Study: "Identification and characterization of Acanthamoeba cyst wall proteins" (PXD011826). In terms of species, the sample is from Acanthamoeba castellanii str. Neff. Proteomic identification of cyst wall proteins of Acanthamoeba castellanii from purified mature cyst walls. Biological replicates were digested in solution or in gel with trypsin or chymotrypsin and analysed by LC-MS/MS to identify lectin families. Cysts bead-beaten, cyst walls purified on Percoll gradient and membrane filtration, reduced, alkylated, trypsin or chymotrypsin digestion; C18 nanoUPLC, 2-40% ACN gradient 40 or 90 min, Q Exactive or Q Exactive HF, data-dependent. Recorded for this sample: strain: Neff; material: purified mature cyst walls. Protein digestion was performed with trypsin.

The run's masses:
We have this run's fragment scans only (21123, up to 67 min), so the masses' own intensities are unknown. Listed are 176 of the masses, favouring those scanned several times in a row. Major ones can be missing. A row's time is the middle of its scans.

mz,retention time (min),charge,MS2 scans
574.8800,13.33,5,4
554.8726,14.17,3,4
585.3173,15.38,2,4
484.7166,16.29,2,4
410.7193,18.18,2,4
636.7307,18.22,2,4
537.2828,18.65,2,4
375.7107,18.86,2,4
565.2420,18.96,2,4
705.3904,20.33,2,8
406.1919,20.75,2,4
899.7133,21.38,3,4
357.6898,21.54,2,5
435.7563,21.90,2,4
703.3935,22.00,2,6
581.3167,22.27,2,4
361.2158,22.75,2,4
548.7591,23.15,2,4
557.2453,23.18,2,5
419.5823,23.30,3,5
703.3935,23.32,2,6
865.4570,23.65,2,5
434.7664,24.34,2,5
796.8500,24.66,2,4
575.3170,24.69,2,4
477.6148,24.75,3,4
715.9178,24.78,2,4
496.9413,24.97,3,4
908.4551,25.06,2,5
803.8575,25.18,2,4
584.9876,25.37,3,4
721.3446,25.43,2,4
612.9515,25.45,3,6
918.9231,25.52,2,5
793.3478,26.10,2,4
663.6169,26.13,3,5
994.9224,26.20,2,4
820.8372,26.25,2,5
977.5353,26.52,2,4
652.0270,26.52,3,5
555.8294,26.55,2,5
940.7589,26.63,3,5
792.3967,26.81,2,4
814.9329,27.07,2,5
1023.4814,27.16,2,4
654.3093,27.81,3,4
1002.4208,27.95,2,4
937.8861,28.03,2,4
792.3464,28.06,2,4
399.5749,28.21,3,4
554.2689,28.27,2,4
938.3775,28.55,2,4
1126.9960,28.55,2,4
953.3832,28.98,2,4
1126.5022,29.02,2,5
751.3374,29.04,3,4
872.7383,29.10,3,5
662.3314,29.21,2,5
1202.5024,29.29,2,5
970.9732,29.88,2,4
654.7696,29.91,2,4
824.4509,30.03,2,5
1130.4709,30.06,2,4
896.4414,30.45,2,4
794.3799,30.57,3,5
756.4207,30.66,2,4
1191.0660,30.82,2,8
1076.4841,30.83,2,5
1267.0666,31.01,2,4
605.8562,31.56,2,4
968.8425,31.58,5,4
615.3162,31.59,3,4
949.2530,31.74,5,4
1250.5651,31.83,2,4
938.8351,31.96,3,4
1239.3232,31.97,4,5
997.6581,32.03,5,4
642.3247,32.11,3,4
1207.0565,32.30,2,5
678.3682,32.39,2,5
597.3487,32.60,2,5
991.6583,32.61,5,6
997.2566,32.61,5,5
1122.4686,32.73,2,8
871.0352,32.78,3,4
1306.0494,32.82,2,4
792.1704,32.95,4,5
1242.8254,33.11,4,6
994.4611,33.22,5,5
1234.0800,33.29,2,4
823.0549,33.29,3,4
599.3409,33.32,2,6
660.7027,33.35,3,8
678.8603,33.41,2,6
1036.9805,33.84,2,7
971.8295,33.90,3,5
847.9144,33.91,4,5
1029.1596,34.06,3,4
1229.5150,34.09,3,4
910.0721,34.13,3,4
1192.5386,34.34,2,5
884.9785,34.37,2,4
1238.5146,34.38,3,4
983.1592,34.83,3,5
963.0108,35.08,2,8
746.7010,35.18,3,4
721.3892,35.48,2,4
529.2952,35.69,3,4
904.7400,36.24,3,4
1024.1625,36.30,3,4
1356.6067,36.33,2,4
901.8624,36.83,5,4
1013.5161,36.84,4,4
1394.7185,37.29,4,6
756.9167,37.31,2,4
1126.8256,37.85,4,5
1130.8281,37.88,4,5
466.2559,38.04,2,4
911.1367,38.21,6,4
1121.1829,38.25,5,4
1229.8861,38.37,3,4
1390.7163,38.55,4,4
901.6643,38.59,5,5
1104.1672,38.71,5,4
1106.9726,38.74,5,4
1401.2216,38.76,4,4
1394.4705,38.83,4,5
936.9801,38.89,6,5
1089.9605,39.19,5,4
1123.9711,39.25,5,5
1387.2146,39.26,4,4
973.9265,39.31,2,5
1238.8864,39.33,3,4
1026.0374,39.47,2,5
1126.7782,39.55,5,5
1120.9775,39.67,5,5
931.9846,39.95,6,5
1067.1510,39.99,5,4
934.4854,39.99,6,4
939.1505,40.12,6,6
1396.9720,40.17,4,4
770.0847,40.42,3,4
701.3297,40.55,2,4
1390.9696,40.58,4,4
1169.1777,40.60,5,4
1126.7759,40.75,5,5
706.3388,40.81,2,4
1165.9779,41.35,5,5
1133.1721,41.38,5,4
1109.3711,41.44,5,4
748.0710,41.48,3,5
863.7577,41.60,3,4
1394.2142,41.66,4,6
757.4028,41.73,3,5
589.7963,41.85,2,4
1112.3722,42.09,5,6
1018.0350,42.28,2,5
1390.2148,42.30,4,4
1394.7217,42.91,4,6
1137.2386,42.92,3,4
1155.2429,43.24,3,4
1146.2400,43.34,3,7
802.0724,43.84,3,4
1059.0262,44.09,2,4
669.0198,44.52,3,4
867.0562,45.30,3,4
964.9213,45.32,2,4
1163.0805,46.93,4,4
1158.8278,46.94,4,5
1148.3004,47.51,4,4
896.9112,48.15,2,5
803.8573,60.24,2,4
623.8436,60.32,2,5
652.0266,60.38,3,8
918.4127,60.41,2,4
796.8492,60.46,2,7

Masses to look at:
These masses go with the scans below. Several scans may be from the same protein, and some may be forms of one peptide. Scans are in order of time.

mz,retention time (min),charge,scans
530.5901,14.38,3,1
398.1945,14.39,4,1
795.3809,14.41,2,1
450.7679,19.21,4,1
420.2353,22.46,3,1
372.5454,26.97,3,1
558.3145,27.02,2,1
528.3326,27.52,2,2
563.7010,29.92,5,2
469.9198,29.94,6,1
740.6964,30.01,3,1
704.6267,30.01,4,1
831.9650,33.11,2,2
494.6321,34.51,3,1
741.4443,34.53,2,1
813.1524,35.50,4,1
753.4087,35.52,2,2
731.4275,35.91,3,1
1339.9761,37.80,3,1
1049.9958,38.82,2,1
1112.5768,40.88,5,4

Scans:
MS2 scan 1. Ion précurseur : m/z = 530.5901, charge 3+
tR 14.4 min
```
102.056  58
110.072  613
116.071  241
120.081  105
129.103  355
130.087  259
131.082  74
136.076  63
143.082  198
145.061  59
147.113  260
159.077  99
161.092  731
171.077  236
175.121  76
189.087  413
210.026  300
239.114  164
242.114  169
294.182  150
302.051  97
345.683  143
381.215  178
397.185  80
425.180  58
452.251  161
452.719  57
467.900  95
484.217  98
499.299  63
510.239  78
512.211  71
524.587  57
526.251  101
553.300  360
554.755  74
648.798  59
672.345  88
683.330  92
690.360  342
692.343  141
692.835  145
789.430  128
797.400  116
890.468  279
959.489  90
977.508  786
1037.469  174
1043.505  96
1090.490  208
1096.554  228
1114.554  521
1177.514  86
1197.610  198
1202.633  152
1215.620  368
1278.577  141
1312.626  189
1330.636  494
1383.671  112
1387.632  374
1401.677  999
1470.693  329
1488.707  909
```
Marked peaks:
1401.677  y13
1488.707  y14
977.508  y9
161.092  a2
110.072  imm(H)
1330.636  y12
189.087  b2
1215.620  y11
553.300  y5
129.103  y1-H2O
690.360  y6
1470.693  y14-H2O
890.468  y8
147.113  y1
130.087  y1-NH3
171.077  b2-H2O
1096.554  y10-H2O
1197.610  y11-H2O
1312.626  y12-H2O
381.215  y3
1037.469  b10
242.114  b3-H2O
239.114  int(TH)
452.251  y4
294.182  y2
692.835  y13-NH3^2
345.683  y6^2
692.343  y13-H2O^2
1278.577  b13-H2O
789.430  y7
1383.671  y13-H2O
120.081  imm(F)
159.077  int(SA)
467.900  y13^3
959.489  y9-H2O
672.345  y6-H2O
397.185  int(HTAS)
510.239  b10-H2O^2
131.082  int(SA-CO)
648.798  b13^2
425.180  int(ADTH)
524.587  p-H2O^3
Top hit: TSADTHSTVHTASFK
Certainty: 0.99

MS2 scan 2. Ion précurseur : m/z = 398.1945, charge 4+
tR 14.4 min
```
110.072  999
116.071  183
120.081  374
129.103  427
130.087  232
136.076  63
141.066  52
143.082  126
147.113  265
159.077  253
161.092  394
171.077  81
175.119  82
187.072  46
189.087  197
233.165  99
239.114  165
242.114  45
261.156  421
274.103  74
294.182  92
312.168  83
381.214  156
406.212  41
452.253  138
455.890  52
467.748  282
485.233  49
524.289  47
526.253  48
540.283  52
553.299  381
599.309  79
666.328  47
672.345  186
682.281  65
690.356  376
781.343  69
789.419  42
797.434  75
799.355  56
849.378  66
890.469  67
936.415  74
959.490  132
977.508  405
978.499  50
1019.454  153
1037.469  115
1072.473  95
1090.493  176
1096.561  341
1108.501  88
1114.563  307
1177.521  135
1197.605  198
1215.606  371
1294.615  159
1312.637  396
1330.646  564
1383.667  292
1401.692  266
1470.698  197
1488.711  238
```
Same neutral mass as scan 1, in a different charge state and at about the same time. Recurring here: scan 1's y6, y7, y8, y9, y11, y12, y13 and y14.
Marked peaks:
110.072  imm(H)
1330.646  y12
129.103  y1-H2O
977.508  y9
1312.637  y12-H2O
161.092  a2
553.299  y5
690.356  y6
120.081  imm(F)
1215.606  y11
1096.561  y10-H2O
1114.563  y10
1383.667  y13-H2O
1401.692  y13
147.113  y1
159.077  int(SA)
1488.711  y14
130.087  y1-NH3
1197.605  y11-H2O
189.087  b2
1470.698  y14-H2O
672.345  y6-H2O
239.114  int(TH)
381.214  y3
1019.454  b10-H2O
452.253  y4
959.490  y9-H2O
1037.469  b10
294.182  y2
171.077  b2-H2O
599.309  y11-H2O^2
274.103  int(SAD)
890.469  y8
682.281  b7-H2O
141.066  int(SA-H2O)
187.072  int(AD)
242.114  b3-H2O
789.419  y7
Top hit: TSADTHSTVHTASFK
Certainty: 0.99

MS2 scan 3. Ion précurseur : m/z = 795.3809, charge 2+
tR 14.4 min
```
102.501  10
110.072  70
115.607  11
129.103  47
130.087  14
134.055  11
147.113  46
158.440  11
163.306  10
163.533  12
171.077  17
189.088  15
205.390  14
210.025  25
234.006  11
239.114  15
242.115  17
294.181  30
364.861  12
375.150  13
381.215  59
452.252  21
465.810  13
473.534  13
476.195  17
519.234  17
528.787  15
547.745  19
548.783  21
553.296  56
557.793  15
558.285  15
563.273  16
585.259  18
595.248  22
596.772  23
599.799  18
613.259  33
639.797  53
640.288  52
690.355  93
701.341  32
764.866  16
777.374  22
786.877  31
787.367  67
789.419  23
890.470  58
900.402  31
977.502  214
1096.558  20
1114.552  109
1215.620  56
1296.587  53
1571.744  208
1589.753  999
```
The same neutral mass as scan 1, at another charge and at about the same time. The peaks in common include scan 1's y3, y4, y5, y6, y7, y8, y9 and y11.
Marked peaks:
1589.753  p
977.502  y9
1114.552  y10
690.355  y6
110.072  imm(H)
381.215  y3
890.470  y8
553.296  y5
1215.620  y11
639.797  b13-H2O^2
1296.587  b13
129.103  y1-H2O
147.113  y1
613.259  b6
701.341  y13^2
900.402  b9
786.877  p-NH3^2
294.181  y2
789.419  y7
595.248  b6-H2O
548.783  y10-H2O^2
452.252  y4
1096.558  y10-H2O
599.799  y11-NH3^2
585.259  a6
242.115  b3-H2O
476.195  b5
519.234  b10^2
171.077  b2-H2O
557.793  y10^2
189.088  b2
239.114  int(TH)
130.087  y1-NH3
375.150  b4
Top hit: TSADTHSTVHTASFK
Certainty: 0.99

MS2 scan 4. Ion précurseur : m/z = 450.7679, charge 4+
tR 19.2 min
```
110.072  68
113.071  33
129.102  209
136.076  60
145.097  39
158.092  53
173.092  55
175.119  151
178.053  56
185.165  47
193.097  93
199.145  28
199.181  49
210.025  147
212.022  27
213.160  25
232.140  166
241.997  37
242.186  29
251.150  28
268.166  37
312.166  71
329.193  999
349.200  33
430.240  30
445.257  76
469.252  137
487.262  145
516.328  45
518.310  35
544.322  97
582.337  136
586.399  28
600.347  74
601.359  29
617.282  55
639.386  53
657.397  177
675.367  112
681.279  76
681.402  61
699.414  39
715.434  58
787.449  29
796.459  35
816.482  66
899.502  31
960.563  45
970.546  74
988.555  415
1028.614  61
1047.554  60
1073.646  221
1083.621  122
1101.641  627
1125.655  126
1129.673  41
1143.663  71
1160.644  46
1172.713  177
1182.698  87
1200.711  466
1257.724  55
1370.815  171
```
Marked peaks:
329.193  y3
1101.641  b10
1200.711  b11
988.555  b9
1073.646  a10
657.397  b6
1172.713  a11
1370.815  b13
232.140  y2
175.119  y1
487.262  y5
469.252  y5-H2O
582.337  y6-H2O
1125.655  y11-H2O
1083.621  b10-H2O
544.322  int(PPHIV)
1182.698  b11-H2O
445.257  int(PPHI)
600.347  y6
970.546  b9-H2O
312.166  y3-NH3
1143.663  y11
110.072  imm(H)
681.402  y7-H2O
173.092  b2
158.092  y1-NH3
639.386  b6-H2O
185.165  int(IV-CO)
960.563  a9
145.097  a2
699.414  y7
268.166  b3-H2O
430.240  y4
242.186  int(LK)
251.150  int(HI)
213.160  int(IV)
Top hit: ATLKKDPPHIVIGTPGR
Certainty: 0.99

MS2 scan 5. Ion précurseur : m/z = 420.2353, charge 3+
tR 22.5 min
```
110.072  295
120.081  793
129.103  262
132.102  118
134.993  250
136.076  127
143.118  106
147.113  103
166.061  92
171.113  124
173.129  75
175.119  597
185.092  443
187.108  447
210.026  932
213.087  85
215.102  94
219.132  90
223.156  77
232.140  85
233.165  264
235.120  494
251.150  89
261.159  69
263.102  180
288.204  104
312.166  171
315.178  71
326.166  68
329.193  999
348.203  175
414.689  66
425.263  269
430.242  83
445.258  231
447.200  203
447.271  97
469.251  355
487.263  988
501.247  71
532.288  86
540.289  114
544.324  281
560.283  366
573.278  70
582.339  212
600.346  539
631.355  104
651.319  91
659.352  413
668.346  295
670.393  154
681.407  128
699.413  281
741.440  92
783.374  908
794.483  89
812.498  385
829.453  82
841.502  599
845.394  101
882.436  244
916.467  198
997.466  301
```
Relative to scan 4, the neutral mass is about 541.36 Da lighter. The peaks in common include scan 4's y1, y2, y3, y4, y5, y6 and y7. Shifted by that mass: scan 4's b9 to 447.200 (b4 here), b10 to 560.283 (b5 here), b11 to 659.352 (b6 here), b13 to 829.453 (b8 here).
Marked peaks:
329.193  y3
487.263  y5
175.119  y1
600.346  y6
235.120  int(PH)
185.092  a2
659.352  b6
812.498  y8
560.283  b5
469.251  y5-H2O
110.072  imm(H)
544.324  int(PPHIV)
699.413  y7
445.258  int(PPHI)
582.339  y6-H2O
447.200  b4
348.203  int(PHI)
312.166  y3-NH3
681.407  y7-H2O
171.113  int(IG)
143.118  int(IG-CO)
631.355  a6
447.271  int(PHIV)
794.483  y8-H2O
251.150  int(HI)
532.288  a5
213.087  b2
232.140  y2
430.242  y4
829.453  b8
223.156  int(HI-CO)
Top hit: DPPHIVIGTPGR
Certainty: 0.99

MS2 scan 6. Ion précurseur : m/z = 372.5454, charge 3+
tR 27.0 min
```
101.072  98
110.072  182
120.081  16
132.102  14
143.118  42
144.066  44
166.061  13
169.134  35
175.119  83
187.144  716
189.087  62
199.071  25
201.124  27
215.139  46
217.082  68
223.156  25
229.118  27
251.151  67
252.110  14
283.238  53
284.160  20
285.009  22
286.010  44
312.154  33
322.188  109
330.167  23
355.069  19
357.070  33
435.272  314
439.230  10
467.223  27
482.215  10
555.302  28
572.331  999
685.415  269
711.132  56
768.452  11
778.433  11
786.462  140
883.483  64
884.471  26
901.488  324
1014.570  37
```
Marked peaks:
572.331  y4
187.144  a2
901.488  y7
435.272  y3
685.415  y5
110.072  imm(H)
786.462  y6
322.188  y2
175.119  y1
217.082  int(DT)
251.151  int(IH)
883.483  y7-H2O
189.087  int(DT-CO)
215.139  b2
1014.570  y8
312.154  b3-H2O
555.302  y4-NH3
201.124  int(ID-CO)
467.223  int(DTIH)
229.118  int(ID)
884.471  y7-NH3
223.156  int(IH-CO)
199.071  int(DT-H2O)
330.167  b3
120.081  imm(F)
768.452  y6-H2O
Top hit: TIDTIHLFR
Certainty: 0.99

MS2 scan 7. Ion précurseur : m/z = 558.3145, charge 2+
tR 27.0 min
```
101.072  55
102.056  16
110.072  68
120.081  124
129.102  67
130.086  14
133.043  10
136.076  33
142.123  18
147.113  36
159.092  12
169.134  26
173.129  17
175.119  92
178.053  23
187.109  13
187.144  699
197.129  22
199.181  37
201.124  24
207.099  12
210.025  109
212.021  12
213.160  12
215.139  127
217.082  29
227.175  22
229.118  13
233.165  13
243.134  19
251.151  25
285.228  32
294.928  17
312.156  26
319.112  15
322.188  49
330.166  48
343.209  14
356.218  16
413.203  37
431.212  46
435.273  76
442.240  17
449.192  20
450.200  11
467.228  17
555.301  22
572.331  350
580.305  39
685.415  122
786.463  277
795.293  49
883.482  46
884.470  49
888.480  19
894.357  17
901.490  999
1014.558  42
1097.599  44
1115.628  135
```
Same neutral mass as scan 6, at another charge and at about the same time. Shared peaks include that scan's b3, y1, y2, y3, y4, y5, y6 and y7.
Marked peaks:
901.490  y7
187.144  a2
572.331  y4
786.463  y6
1115.628  p
215.139  b2
120.081  imm(F)
685.415  y5
175.119  y1
435.273  y3
110.072  imm(H)
884.470  y7-NH3
322.188  y2
330.166  b3
883.482  y7-H2O
431.212  b4
413.203  b4-H2O
217.082  int(DT)
312.156  b3-H2O
251.151  int(IH)
201.124  int(ID-CO)
197.129  b2-H2O
555.301  y4-NH3
467.228  int(DTIH)
442.240  y7-H2O^2
343.209  y5^2
229.118  int(ID)
Top hit: TIDTIHLFR
Certainty: 0.99

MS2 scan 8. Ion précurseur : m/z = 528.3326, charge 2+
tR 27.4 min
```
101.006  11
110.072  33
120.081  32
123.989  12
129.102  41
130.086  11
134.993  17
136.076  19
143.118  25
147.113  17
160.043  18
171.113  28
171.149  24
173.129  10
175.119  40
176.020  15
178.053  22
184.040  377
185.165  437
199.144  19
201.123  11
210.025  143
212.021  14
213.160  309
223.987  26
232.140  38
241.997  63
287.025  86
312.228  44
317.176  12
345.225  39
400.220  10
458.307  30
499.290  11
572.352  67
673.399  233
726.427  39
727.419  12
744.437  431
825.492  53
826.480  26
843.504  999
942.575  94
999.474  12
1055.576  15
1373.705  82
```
Marked peaks:
843.504  y8
185.165  a2
744.437  y7
213.160  b2
673.399  y6
942.575  y9
572.352  y5
825.492  y8-H2O
312.228  b3
175.119  y1
726.427  y7-H2O
345.225  y3
232.140  y2
458.307  y4
171.113  int(VA)
826.480  y8-NH3
143.118  int(VA-CO)
171.149  int(VV-CO)
199.144  int(VV)
400.220  int(ATNL)
Top hit: IVVATNLLGR
Certainty: 0.99

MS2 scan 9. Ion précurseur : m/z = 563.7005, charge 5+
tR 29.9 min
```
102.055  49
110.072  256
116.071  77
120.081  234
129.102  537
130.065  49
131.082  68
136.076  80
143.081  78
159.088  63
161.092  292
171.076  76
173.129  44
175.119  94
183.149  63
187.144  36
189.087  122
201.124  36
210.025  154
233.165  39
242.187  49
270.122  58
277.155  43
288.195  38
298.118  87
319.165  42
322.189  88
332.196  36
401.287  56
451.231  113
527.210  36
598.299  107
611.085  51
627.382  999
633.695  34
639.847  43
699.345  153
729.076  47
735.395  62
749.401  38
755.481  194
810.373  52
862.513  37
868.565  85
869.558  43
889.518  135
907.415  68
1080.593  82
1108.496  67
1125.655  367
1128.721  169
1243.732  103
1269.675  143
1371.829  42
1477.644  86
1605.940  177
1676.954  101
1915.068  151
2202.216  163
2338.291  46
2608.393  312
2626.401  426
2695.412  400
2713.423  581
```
Compared with scan 2, this peptide measures about 1224.72 Da heavier. Recurring here: scan 2's b2. Moved by the same mass: scan 2's y1 to 1371.829 (y11 here), y3 to 1605.940 (y13 here), y4 to 1676.954 (y14 here), y6 to 1915.068 (y16 here), y9 to 2202.216 (y19 here).
Marked peaks:
627.382  y5
2713.423  y24
2626.401  y23
2695.412  y24-H2O
2608.393  y23-H2O
161.092  a2
110.072  imm(H)
120.081  imm(F)
755.481  y6
1605.940  y13
1128.721  y9
2202.216  y19
1915.068  y16
1269.675  y22-NH3^2
889.518  y15^2
189.087  b2
1243.732  y10
1676.954  y14
175.119  y1
868.565  y7
171.076  b2-H2O
401.287  y3
102.055  imm(E)
242.187  int(LK)
173.129  int(TV-CO)
1371.829  y11
201.124  int(TV)
Top hit: TSADTHSTVHTASFKDFLLKPELLR
Certainty: 0.99

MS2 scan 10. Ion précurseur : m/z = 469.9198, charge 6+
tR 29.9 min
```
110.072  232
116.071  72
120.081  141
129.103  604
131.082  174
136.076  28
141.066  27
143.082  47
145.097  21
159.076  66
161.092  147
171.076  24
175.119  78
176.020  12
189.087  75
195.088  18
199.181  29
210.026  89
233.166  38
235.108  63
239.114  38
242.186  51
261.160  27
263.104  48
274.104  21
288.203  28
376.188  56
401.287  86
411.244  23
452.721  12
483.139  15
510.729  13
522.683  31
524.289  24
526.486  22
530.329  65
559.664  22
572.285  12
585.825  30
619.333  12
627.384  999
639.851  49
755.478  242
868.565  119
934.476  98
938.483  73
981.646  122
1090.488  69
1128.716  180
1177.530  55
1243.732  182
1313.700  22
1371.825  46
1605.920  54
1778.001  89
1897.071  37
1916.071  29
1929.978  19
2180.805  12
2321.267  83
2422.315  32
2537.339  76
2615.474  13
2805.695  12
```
Same neutral mass as scan 9, in a different charge state and at about the same time. The peaks in common include that scan's y1, y3, y5, y6, y7, y9, y10 and y11.
Marked peaks:
627.384  y5
755.478  y6
110.072  imm(H)
1243.732  y10
1128.716  y9
131.082  int(SA-CO)
161.092  a2
120.081  imm(F)
981.646  y8
868.565  y7
401.287  y3
2321.267  y20-H2O
175.119  y1
2537.339  y22-H2O
189.087  b2
159.076  int(SA)
530.329  y4
235.108  int(SF)
376.188  int(DFL)
242.186  int(LK)
263.104  int(DF)
1371.825  y11
233.166  int(FL-CO)
239.114  int(TH)
1897.071  y16-H2O
2422.315  y21-H2O
288.203  y2
141.066  int(SA-H2O)
261.160  int(FL)
171.076  b2-H2O
559.664  y14^3
1313.700  y23^2
274.104  int(SAD)
Top hit: TSADTHSTVHTASFKDFLLKPELLR
Certainty: 0.99

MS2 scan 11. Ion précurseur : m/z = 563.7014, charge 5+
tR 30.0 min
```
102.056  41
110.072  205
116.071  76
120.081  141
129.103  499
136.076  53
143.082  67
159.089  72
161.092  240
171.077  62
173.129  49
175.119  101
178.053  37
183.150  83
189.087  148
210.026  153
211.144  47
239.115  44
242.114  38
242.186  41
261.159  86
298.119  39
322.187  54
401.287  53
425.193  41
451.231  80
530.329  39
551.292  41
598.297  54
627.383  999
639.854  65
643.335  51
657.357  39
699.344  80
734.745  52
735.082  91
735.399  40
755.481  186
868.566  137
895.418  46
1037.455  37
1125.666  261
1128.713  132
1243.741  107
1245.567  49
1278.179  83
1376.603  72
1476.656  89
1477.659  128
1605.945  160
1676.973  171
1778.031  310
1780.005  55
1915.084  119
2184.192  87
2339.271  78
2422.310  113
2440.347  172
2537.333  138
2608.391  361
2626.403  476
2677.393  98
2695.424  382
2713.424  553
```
The same precursor as scan 9 and at about the same time. Shared peaks include that scan's y7, y9, y10, y13, y14, y16, y23 and y24.
Marked peaks:
627.383  y5
2713.424  y24
2626.403  y23
2695.424  y24-H2O
2608.391  y23-H2O
1778.031  y15
161.092  a2
110.072  imm(H)
755.481  y6
2440.347  y21
1676.973  y14
1605.945  y13
189.087  b2
120.081  imm(F)
2537.333  y22-H2O
868.566  y7
1128.713  y9
1915.084  y16
2422.310  y21-H2O
1243.741  y10
175.119  y1
735.082  y19^3 M+1
2184.192  y19-H2O
261.159  int(FL)
1278.179  y22^2
2339.271  y20
171.077  b2-H2O
401.287  y3
734.745  y19^3
239.115  int(TH)
242.186  int(LK)
102.056  imm(E)
530.329  y4
242.114  b3-H2O
1037.455  b10
Top hit: TSADTHSTVHTASFKDFLLKPELLR
Certainty: 0.99

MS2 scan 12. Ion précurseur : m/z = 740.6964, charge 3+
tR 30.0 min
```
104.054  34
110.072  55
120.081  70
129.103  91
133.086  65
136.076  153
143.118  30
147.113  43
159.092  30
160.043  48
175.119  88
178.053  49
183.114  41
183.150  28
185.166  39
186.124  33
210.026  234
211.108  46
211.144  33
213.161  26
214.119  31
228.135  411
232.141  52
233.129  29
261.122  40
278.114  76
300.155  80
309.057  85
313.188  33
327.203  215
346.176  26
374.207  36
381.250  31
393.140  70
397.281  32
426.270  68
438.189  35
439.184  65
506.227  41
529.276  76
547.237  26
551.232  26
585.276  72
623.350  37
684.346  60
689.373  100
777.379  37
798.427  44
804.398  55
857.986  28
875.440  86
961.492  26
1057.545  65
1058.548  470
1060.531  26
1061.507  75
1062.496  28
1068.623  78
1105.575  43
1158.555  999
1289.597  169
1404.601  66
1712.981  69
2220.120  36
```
Marked peaks:
1158.555  y10
228.135  b2
327.203  b3
1289.597  y11
136.076  imm(Y)
689.373  y5
175.119  y1
875.440  y7
278.114  int(NY)
1061.507  y9
393.140  int(NYD)
426.270  b4
110.072  imm(H)
804.398  y6
211.108  b2-NH3
506.227  int(INYD)
185.166  int(VI-CO)
104.054  imm(M)
186.124  int(NV-CO)
313.188  int(NVV)
214.119  int(NV)
213.161  int(VI)
Top hit: INVVINYDMPGEADTYLHR
Certainty: 0.99

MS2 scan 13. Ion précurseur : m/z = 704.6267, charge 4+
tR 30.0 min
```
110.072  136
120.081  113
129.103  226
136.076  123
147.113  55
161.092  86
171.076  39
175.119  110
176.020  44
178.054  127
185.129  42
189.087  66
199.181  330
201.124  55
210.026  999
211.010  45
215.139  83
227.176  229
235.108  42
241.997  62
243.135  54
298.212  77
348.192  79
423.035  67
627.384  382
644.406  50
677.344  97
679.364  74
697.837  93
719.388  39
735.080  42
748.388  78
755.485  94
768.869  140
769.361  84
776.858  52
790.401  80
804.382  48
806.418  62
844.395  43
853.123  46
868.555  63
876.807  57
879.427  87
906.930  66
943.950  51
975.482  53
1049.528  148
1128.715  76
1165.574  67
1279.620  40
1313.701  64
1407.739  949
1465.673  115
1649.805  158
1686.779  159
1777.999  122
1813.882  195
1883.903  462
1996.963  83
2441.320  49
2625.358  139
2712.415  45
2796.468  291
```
Marked peaks:
1407.739  p^2
627.384  y5
1686.779  b16
110.072  imm(H)
1777.999  y15
120.081  imm(F)
175.119  y1
755.485  y6
161.092  a2
1128.715  y9
189.087  b2
1313.701  y23^2
868.555  y7
171.076  b2-H2O
Top hit: TSADTHSTVHTASFKDFLLKPELLR picked at isotope +1
Certainty: 0.90

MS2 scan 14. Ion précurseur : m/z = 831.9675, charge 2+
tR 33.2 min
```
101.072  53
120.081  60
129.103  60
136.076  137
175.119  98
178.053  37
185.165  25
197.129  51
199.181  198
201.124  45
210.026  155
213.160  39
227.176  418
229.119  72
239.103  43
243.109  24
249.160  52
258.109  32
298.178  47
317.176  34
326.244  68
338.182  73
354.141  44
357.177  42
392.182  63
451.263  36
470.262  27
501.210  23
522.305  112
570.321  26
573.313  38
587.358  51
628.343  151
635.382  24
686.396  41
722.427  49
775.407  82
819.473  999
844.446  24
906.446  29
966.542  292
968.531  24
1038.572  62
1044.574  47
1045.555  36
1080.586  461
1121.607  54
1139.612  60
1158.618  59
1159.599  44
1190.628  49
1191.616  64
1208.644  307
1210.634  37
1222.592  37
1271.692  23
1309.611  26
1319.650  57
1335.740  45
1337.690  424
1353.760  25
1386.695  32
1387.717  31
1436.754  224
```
Marked peaks:
819.473  y7
1080.586  y9
1337.690  y11
227.176  b2
1208.644  y10
966.542  y8
1436.754  y12
199.181  a2
136.076  imm(Y)
522.305  y4
175.119  y1
338.182  y2
229.119  int(VE)
326.244  b3
1191.616  y10-NH3
120.081  imm(F)
101.072  imm(Q)
722.427  y6
1190.628  y10-H2O
298.178  int(PSI)
201.124  int(SI)
357.177  int(VEQ)
213.160  int(LV)
451.263  y3
258.109  int(EQ)
470.262  int(LVEQ)
185.165  int(LV-CO)
243.109  int(QN)
635.382  y5
Top hit: ILVEQNFPSIAIYR
Certainty: 0.99

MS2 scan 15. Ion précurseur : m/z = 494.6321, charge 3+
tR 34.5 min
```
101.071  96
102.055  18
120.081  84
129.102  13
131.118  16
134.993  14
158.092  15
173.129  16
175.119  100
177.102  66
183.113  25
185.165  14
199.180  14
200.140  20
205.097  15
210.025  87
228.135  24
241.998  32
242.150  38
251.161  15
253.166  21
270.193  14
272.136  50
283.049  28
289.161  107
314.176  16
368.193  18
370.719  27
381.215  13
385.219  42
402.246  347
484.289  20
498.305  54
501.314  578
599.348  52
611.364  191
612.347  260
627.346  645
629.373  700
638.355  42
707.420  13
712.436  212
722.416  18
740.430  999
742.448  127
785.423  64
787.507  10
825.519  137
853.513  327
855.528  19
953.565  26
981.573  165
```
Marked peaks:
740.430  b6
629.373  y5
627.346  b5
501.314  y4
402.246  y3
853.513  b7
612.347  y5-NH3
712.436  a6
981.573  b8
825.519  a7
289.161  y2
175.119  y1
101.071  imm(Q)
498.305  b4
599.348  a5
272.136  y2-NH3
385.219  y3-NH3
242.150  int(LQ)
370.719  b6^2
228.135  int(QV)
253.166  b2-NH3
200.140  int(QV-CO)
484.289  y4-NH3
102.055  imm(E)
722.416  b6-H2O
314.176  b5^2
251.161  y4^2
158.092  y1-NH3
270.193  b2
Top hit: LRVEELLQVLNR
Certainty: 0.99

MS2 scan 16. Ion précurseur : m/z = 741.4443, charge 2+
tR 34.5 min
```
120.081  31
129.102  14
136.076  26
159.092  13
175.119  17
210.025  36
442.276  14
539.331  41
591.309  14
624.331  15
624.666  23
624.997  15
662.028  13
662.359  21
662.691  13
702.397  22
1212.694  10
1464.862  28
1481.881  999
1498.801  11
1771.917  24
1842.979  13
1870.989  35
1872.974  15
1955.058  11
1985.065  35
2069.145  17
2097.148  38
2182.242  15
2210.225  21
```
Marked peaks:
1481.881  p
175.119  y1
1212.694  y10
Top hit: LRVEELLQVLNR
Certainty: 0.60

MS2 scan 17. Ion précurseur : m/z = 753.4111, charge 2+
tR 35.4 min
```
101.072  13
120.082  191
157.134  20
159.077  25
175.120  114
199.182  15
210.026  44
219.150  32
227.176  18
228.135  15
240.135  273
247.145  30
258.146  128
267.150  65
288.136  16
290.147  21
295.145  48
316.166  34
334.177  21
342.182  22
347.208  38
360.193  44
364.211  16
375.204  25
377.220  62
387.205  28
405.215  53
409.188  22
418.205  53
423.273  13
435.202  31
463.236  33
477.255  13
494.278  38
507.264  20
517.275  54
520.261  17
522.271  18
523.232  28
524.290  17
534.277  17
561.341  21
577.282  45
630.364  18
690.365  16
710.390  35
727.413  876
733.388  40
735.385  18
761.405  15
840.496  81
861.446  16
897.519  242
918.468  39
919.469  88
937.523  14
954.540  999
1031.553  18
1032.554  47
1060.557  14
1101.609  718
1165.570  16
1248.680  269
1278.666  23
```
Marked peaks:
954.540  y9
727.413  y6
1101.609  y10
240.135  b3-H2O
1248.680  y11
897.519  y8
120.082  imm(F)
258.146  b3
175.120  y1
840.496  y7
267.150  int(FF-CO)
377.220  a4
517.275  y4
418.205  y3
405.215  b4
295.145  int(FF)
710.390  y6-NH3
316.166  int(SVF-H2O)
219.150  int(VF-CO)
247.145  int(VF)
387.205  b4-H2O
375.204  int(FGGL)
159.077  b2
409.188  int(FFGG)
334.177  int(SVF)
290.147  y2
630.364  y5
534.277  b5-H2O
761.405  b8-H2O
228.135  int(VQ)
937.523  y9-NH3
101.072  imm(Q)
Top hit: ASVFFGGLPIVQDR
Certainty: 0.99

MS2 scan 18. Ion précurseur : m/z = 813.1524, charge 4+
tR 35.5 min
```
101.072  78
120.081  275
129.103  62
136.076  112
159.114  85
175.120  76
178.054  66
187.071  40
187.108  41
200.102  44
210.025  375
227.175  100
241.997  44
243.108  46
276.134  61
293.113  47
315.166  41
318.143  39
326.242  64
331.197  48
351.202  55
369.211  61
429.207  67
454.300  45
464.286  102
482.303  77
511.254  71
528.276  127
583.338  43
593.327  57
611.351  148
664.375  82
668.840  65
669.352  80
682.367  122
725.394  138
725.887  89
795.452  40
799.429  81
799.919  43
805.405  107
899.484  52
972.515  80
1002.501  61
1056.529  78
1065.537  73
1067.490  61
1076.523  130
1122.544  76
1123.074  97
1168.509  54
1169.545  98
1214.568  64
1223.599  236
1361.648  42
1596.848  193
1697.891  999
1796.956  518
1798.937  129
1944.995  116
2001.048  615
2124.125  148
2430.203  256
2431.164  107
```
Marked peaks:
1697.891  y14
2001.048  y17
1796.956  y15
120.081  imm(F)
2430.203  y21
1223.599  y10
1596.848  y13
725.394  y12^2
1076.523  y9
528.276  b5
136.076  imm(Y)
227.175  int(LL)
159.114  a2
972.515  y16^2
101.072  imm(Q)
1056.529  y18-NH3^2
175.120  y1
511.254  b5-NH3
429.207  b4
668.840  y11^2
1002.501  y8-NH3
293.113  int(YE)
243.108  int(QN)
1361.648  y23^2
187.108  b2
315.166  b3
187.071  int(EG)
Top hit: SVQNVYEGEDQGFVTFLLFGPHTHESRR
Certainty: 0.99

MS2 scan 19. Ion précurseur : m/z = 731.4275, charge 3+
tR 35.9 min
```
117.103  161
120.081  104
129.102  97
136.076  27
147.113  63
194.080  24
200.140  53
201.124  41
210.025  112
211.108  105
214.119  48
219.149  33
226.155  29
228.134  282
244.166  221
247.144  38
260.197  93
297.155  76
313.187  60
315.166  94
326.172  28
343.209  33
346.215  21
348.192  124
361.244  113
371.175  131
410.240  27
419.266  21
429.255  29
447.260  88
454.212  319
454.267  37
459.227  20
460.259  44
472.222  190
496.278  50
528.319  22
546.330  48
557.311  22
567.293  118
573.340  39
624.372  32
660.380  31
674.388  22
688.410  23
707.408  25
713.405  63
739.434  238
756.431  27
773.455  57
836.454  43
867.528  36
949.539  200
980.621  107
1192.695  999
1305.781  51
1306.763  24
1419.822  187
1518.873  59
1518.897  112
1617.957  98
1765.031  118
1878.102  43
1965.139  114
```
Marked peaks:
1192.695  y11
228.134  b2
739.434  y7
244.166  y2
1419.822  y13
348.192  int(SLF)
1765.031  y16
1965.139  y18
1518.897  y14
980.621  y9
211.108  b2-NH3
120.081  imm(F)
1617.957  y15
129.102  y1-H2O
315.166  b3
447.260  int(SLFV)
297.155  b3-H2O
147.113  y1
313.187  int(VVN)
773.455  b7
200.140  a2
1305.781  y12
496.278  int(PGVEI)
214.119  int(VN)
460.259  int(FVVN)
1878.102  y17
201.124  int(SL)
247.144  int(FV)
454.267  int(PDLK)
867.528  y8
219.149  int(FV-CO)
624.372  y6-H2O
226.155  y2-H2O
326.172  int(IPD)
756.431  b7-NH3
410.240  b4-H2O
674.388  b6
557.311  b5-H2O
346.215  int(FVV)
Top hit: VQSLFVVNIPDLKPGVEIPK
Certainty: 0.99

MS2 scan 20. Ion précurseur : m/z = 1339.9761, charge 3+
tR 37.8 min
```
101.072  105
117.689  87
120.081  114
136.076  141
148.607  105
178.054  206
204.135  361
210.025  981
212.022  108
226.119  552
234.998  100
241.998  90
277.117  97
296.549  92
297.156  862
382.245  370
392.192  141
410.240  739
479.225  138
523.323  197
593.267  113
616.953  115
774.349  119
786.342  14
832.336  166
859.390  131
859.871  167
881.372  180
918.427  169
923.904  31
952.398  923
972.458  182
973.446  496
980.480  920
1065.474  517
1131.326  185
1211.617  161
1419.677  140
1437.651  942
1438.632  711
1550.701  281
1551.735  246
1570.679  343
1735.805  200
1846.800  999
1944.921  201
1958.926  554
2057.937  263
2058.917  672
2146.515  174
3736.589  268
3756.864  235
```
Marked peaks:
1846.800  b16
1437.651  y14
952.398  y9
980.480  y19^2
297.156  int(PQA)
410.240  int(IPQA)
226.119  int(PQ)
1065.474  y10
973.446  b17^2
204.135  y2
1570.679  b14
1550.701  y15
523.323  int(PQAIL)
392.192  y4
479.225  y5
859.390  b15^2
774.349  y8-H2O
120.081  imm(F)
593.267  y6
101.072  imm(Q)
277.117  int(FE)
923.904  b16^2
Top hit: AITDC(cam)GFEHPSQVQFEVIPQAILGTDVIC(cam)QANSGMGK
Certainty: 0.90

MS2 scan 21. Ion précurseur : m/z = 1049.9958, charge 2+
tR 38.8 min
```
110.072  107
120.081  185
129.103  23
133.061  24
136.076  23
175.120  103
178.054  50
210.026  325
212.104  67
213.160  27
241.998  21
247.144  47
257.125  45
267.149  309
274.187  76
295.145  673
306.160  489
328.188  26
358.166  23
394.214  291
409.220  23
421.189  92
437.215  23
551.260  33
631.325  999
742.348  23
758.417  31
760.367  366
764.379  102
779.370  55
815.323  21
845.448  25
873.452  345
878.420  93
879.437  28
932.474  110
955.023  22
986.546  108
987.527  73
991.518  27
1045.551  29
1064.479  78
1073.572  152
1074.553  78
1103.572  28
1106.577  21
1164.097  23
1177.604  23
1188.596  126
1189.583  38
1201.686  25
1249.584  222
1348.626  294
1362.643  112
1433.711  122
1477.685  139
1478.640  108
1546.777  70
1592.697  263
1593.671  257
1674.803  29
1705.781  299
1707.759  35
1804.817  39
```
Marked peaks:
631.325  y5
295.145  b2
306.160  y2
760.367  y6
873.452  y7
267.149  a2
1705.781  y14
1348.626  y11
394.214  b3
1592.697  y13
120.081  imm(F)
1073.572  y9
1188.596  y10
986.546  y8
175.120  y1
421.189  y3
247.144  int(FV)
213.160  int(VL)
328.188  int(VLD)
Top hit: FFVLDEC(cam)DSLLEPIDMR
Certainty: 0.99

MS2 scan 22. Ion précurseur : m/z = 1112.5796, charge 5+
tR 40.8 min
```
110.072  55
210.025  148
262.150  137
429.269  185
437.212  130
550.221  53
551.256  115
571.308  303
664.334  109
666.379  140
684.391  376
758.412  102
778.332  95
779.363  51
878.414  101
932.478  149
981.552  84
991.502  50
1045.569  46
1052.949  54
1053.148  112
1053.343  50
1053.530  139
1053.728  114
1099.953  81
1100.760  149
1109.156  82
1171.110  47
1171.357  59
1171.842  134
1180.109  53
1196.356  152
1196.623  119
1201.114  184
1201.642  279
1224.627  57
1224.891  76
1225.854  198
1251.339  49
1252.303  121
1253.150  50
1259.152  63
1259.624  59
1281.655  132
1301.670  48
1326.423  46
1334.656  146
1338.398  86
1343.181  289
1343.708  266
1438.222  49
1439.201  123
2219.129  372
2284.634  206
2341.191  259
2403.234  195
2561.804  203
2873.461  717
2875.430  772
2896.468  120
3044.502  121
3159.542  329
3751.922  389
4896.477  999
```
Marked peaks: no assignments
Top hit: unidentified

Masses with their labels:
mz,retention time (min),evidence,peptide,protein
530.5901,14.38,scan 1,TSADTHSTVHTASFK,RNA helicase (L8GJC9)
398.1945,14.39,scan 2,TSADTHSTVHTASFK,RNA helicase (L8GJC9)
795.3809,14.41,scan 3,TSADTHSTVHTASFK,RNA helicase (L8GJC9)
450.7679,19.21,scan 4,ATLKKDPPHIVIGTPGR,RNA helicase (L8GJC9)
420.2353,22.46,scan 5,DPPHIVIGTPGR,RNA helicase (L8GJC9)
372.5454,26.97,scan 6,TIDTIHLFR,Arp2/3 complex 34 kDa subunit (L8GWZ2)
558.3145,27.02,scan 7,TIDTIHLFR,Arp2/3 complex 34 kDa subunit (L8GWZ2)
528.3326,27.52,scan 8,IVVATNLLGR,RNA helicase (L8GJC9)
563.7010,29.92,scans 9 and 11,TSADTHSTVHTASFKDFLLKPELLR,RNA helicase (L8GJC9)
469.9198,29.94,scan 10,TSADTHSTVHTASFKDFLLKPELLR,RNA helicase (L8GJC9)
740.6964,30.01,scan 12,INVVINYDMPGEADTYLHR,RNA helicase (L8GJC9)
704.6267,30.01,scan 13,TSADTHSTVHTASFKDFLLKPELLR picked at isotope +1,RNA helicase (L8GJC9)
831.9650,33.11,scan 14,ILVEQNFPSIAIYR,RNA helicase (L8GJC9)
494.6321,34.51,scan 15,LRVEELLQVLNR,Arp2/3 complex 34 kDa subunit (L8GWZ2)
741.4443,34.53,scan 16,LRVEELLQVLNR (uncertain),"Arp2/3 complex 34 kDa subunit (L8GWZ2), if the peptide is right"
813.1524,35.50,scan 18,SVQNVYEGEDQGFVTFLLFGPHTHESRR,Arp2/3 complex 34 kDa subunit (L8GWZ2)
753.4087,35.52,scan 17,ASVFFGGLPIVQDR,RNA helicase (L8GJC9)
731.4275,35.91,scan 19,VQSLFVVNIPDLKPGVEIPK,RNA helicase (L8GJC9)
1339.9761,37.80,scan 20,AITDC(cam)GFEHPSQVQFEVIPQAILGTDVIC(cam)QANSGMGK,RNA helicase (L8GJC9)
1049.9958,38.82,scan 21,FFVLDEC(cam)DSLLEPIDMR,RNA helicase (L8GJC9)
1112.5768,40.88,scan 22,unlabelled,-

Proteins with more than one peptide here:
- Scans 1, 2, 3, 4, 5, 8, 9, 10, 11, 12, 13, 14, 17, 19, 20 and 21: 11 peptides of RNA helicase (ACA1_349660, L8GJC9). These scans cover residues 37-98, 147-177, 194-210, 308-321, 342-351, 358-376 and 405-424 of its 464 residues.
- Scans 6, 7, 15 and 18: 3 peptides of Arp2/3 complex 34 kDa subunit (ACA1_066000, L8GWZ2). These scans cover residues 203-230, 233-241 and 261-272 of its 293 residues. Scan 16 may belong here too.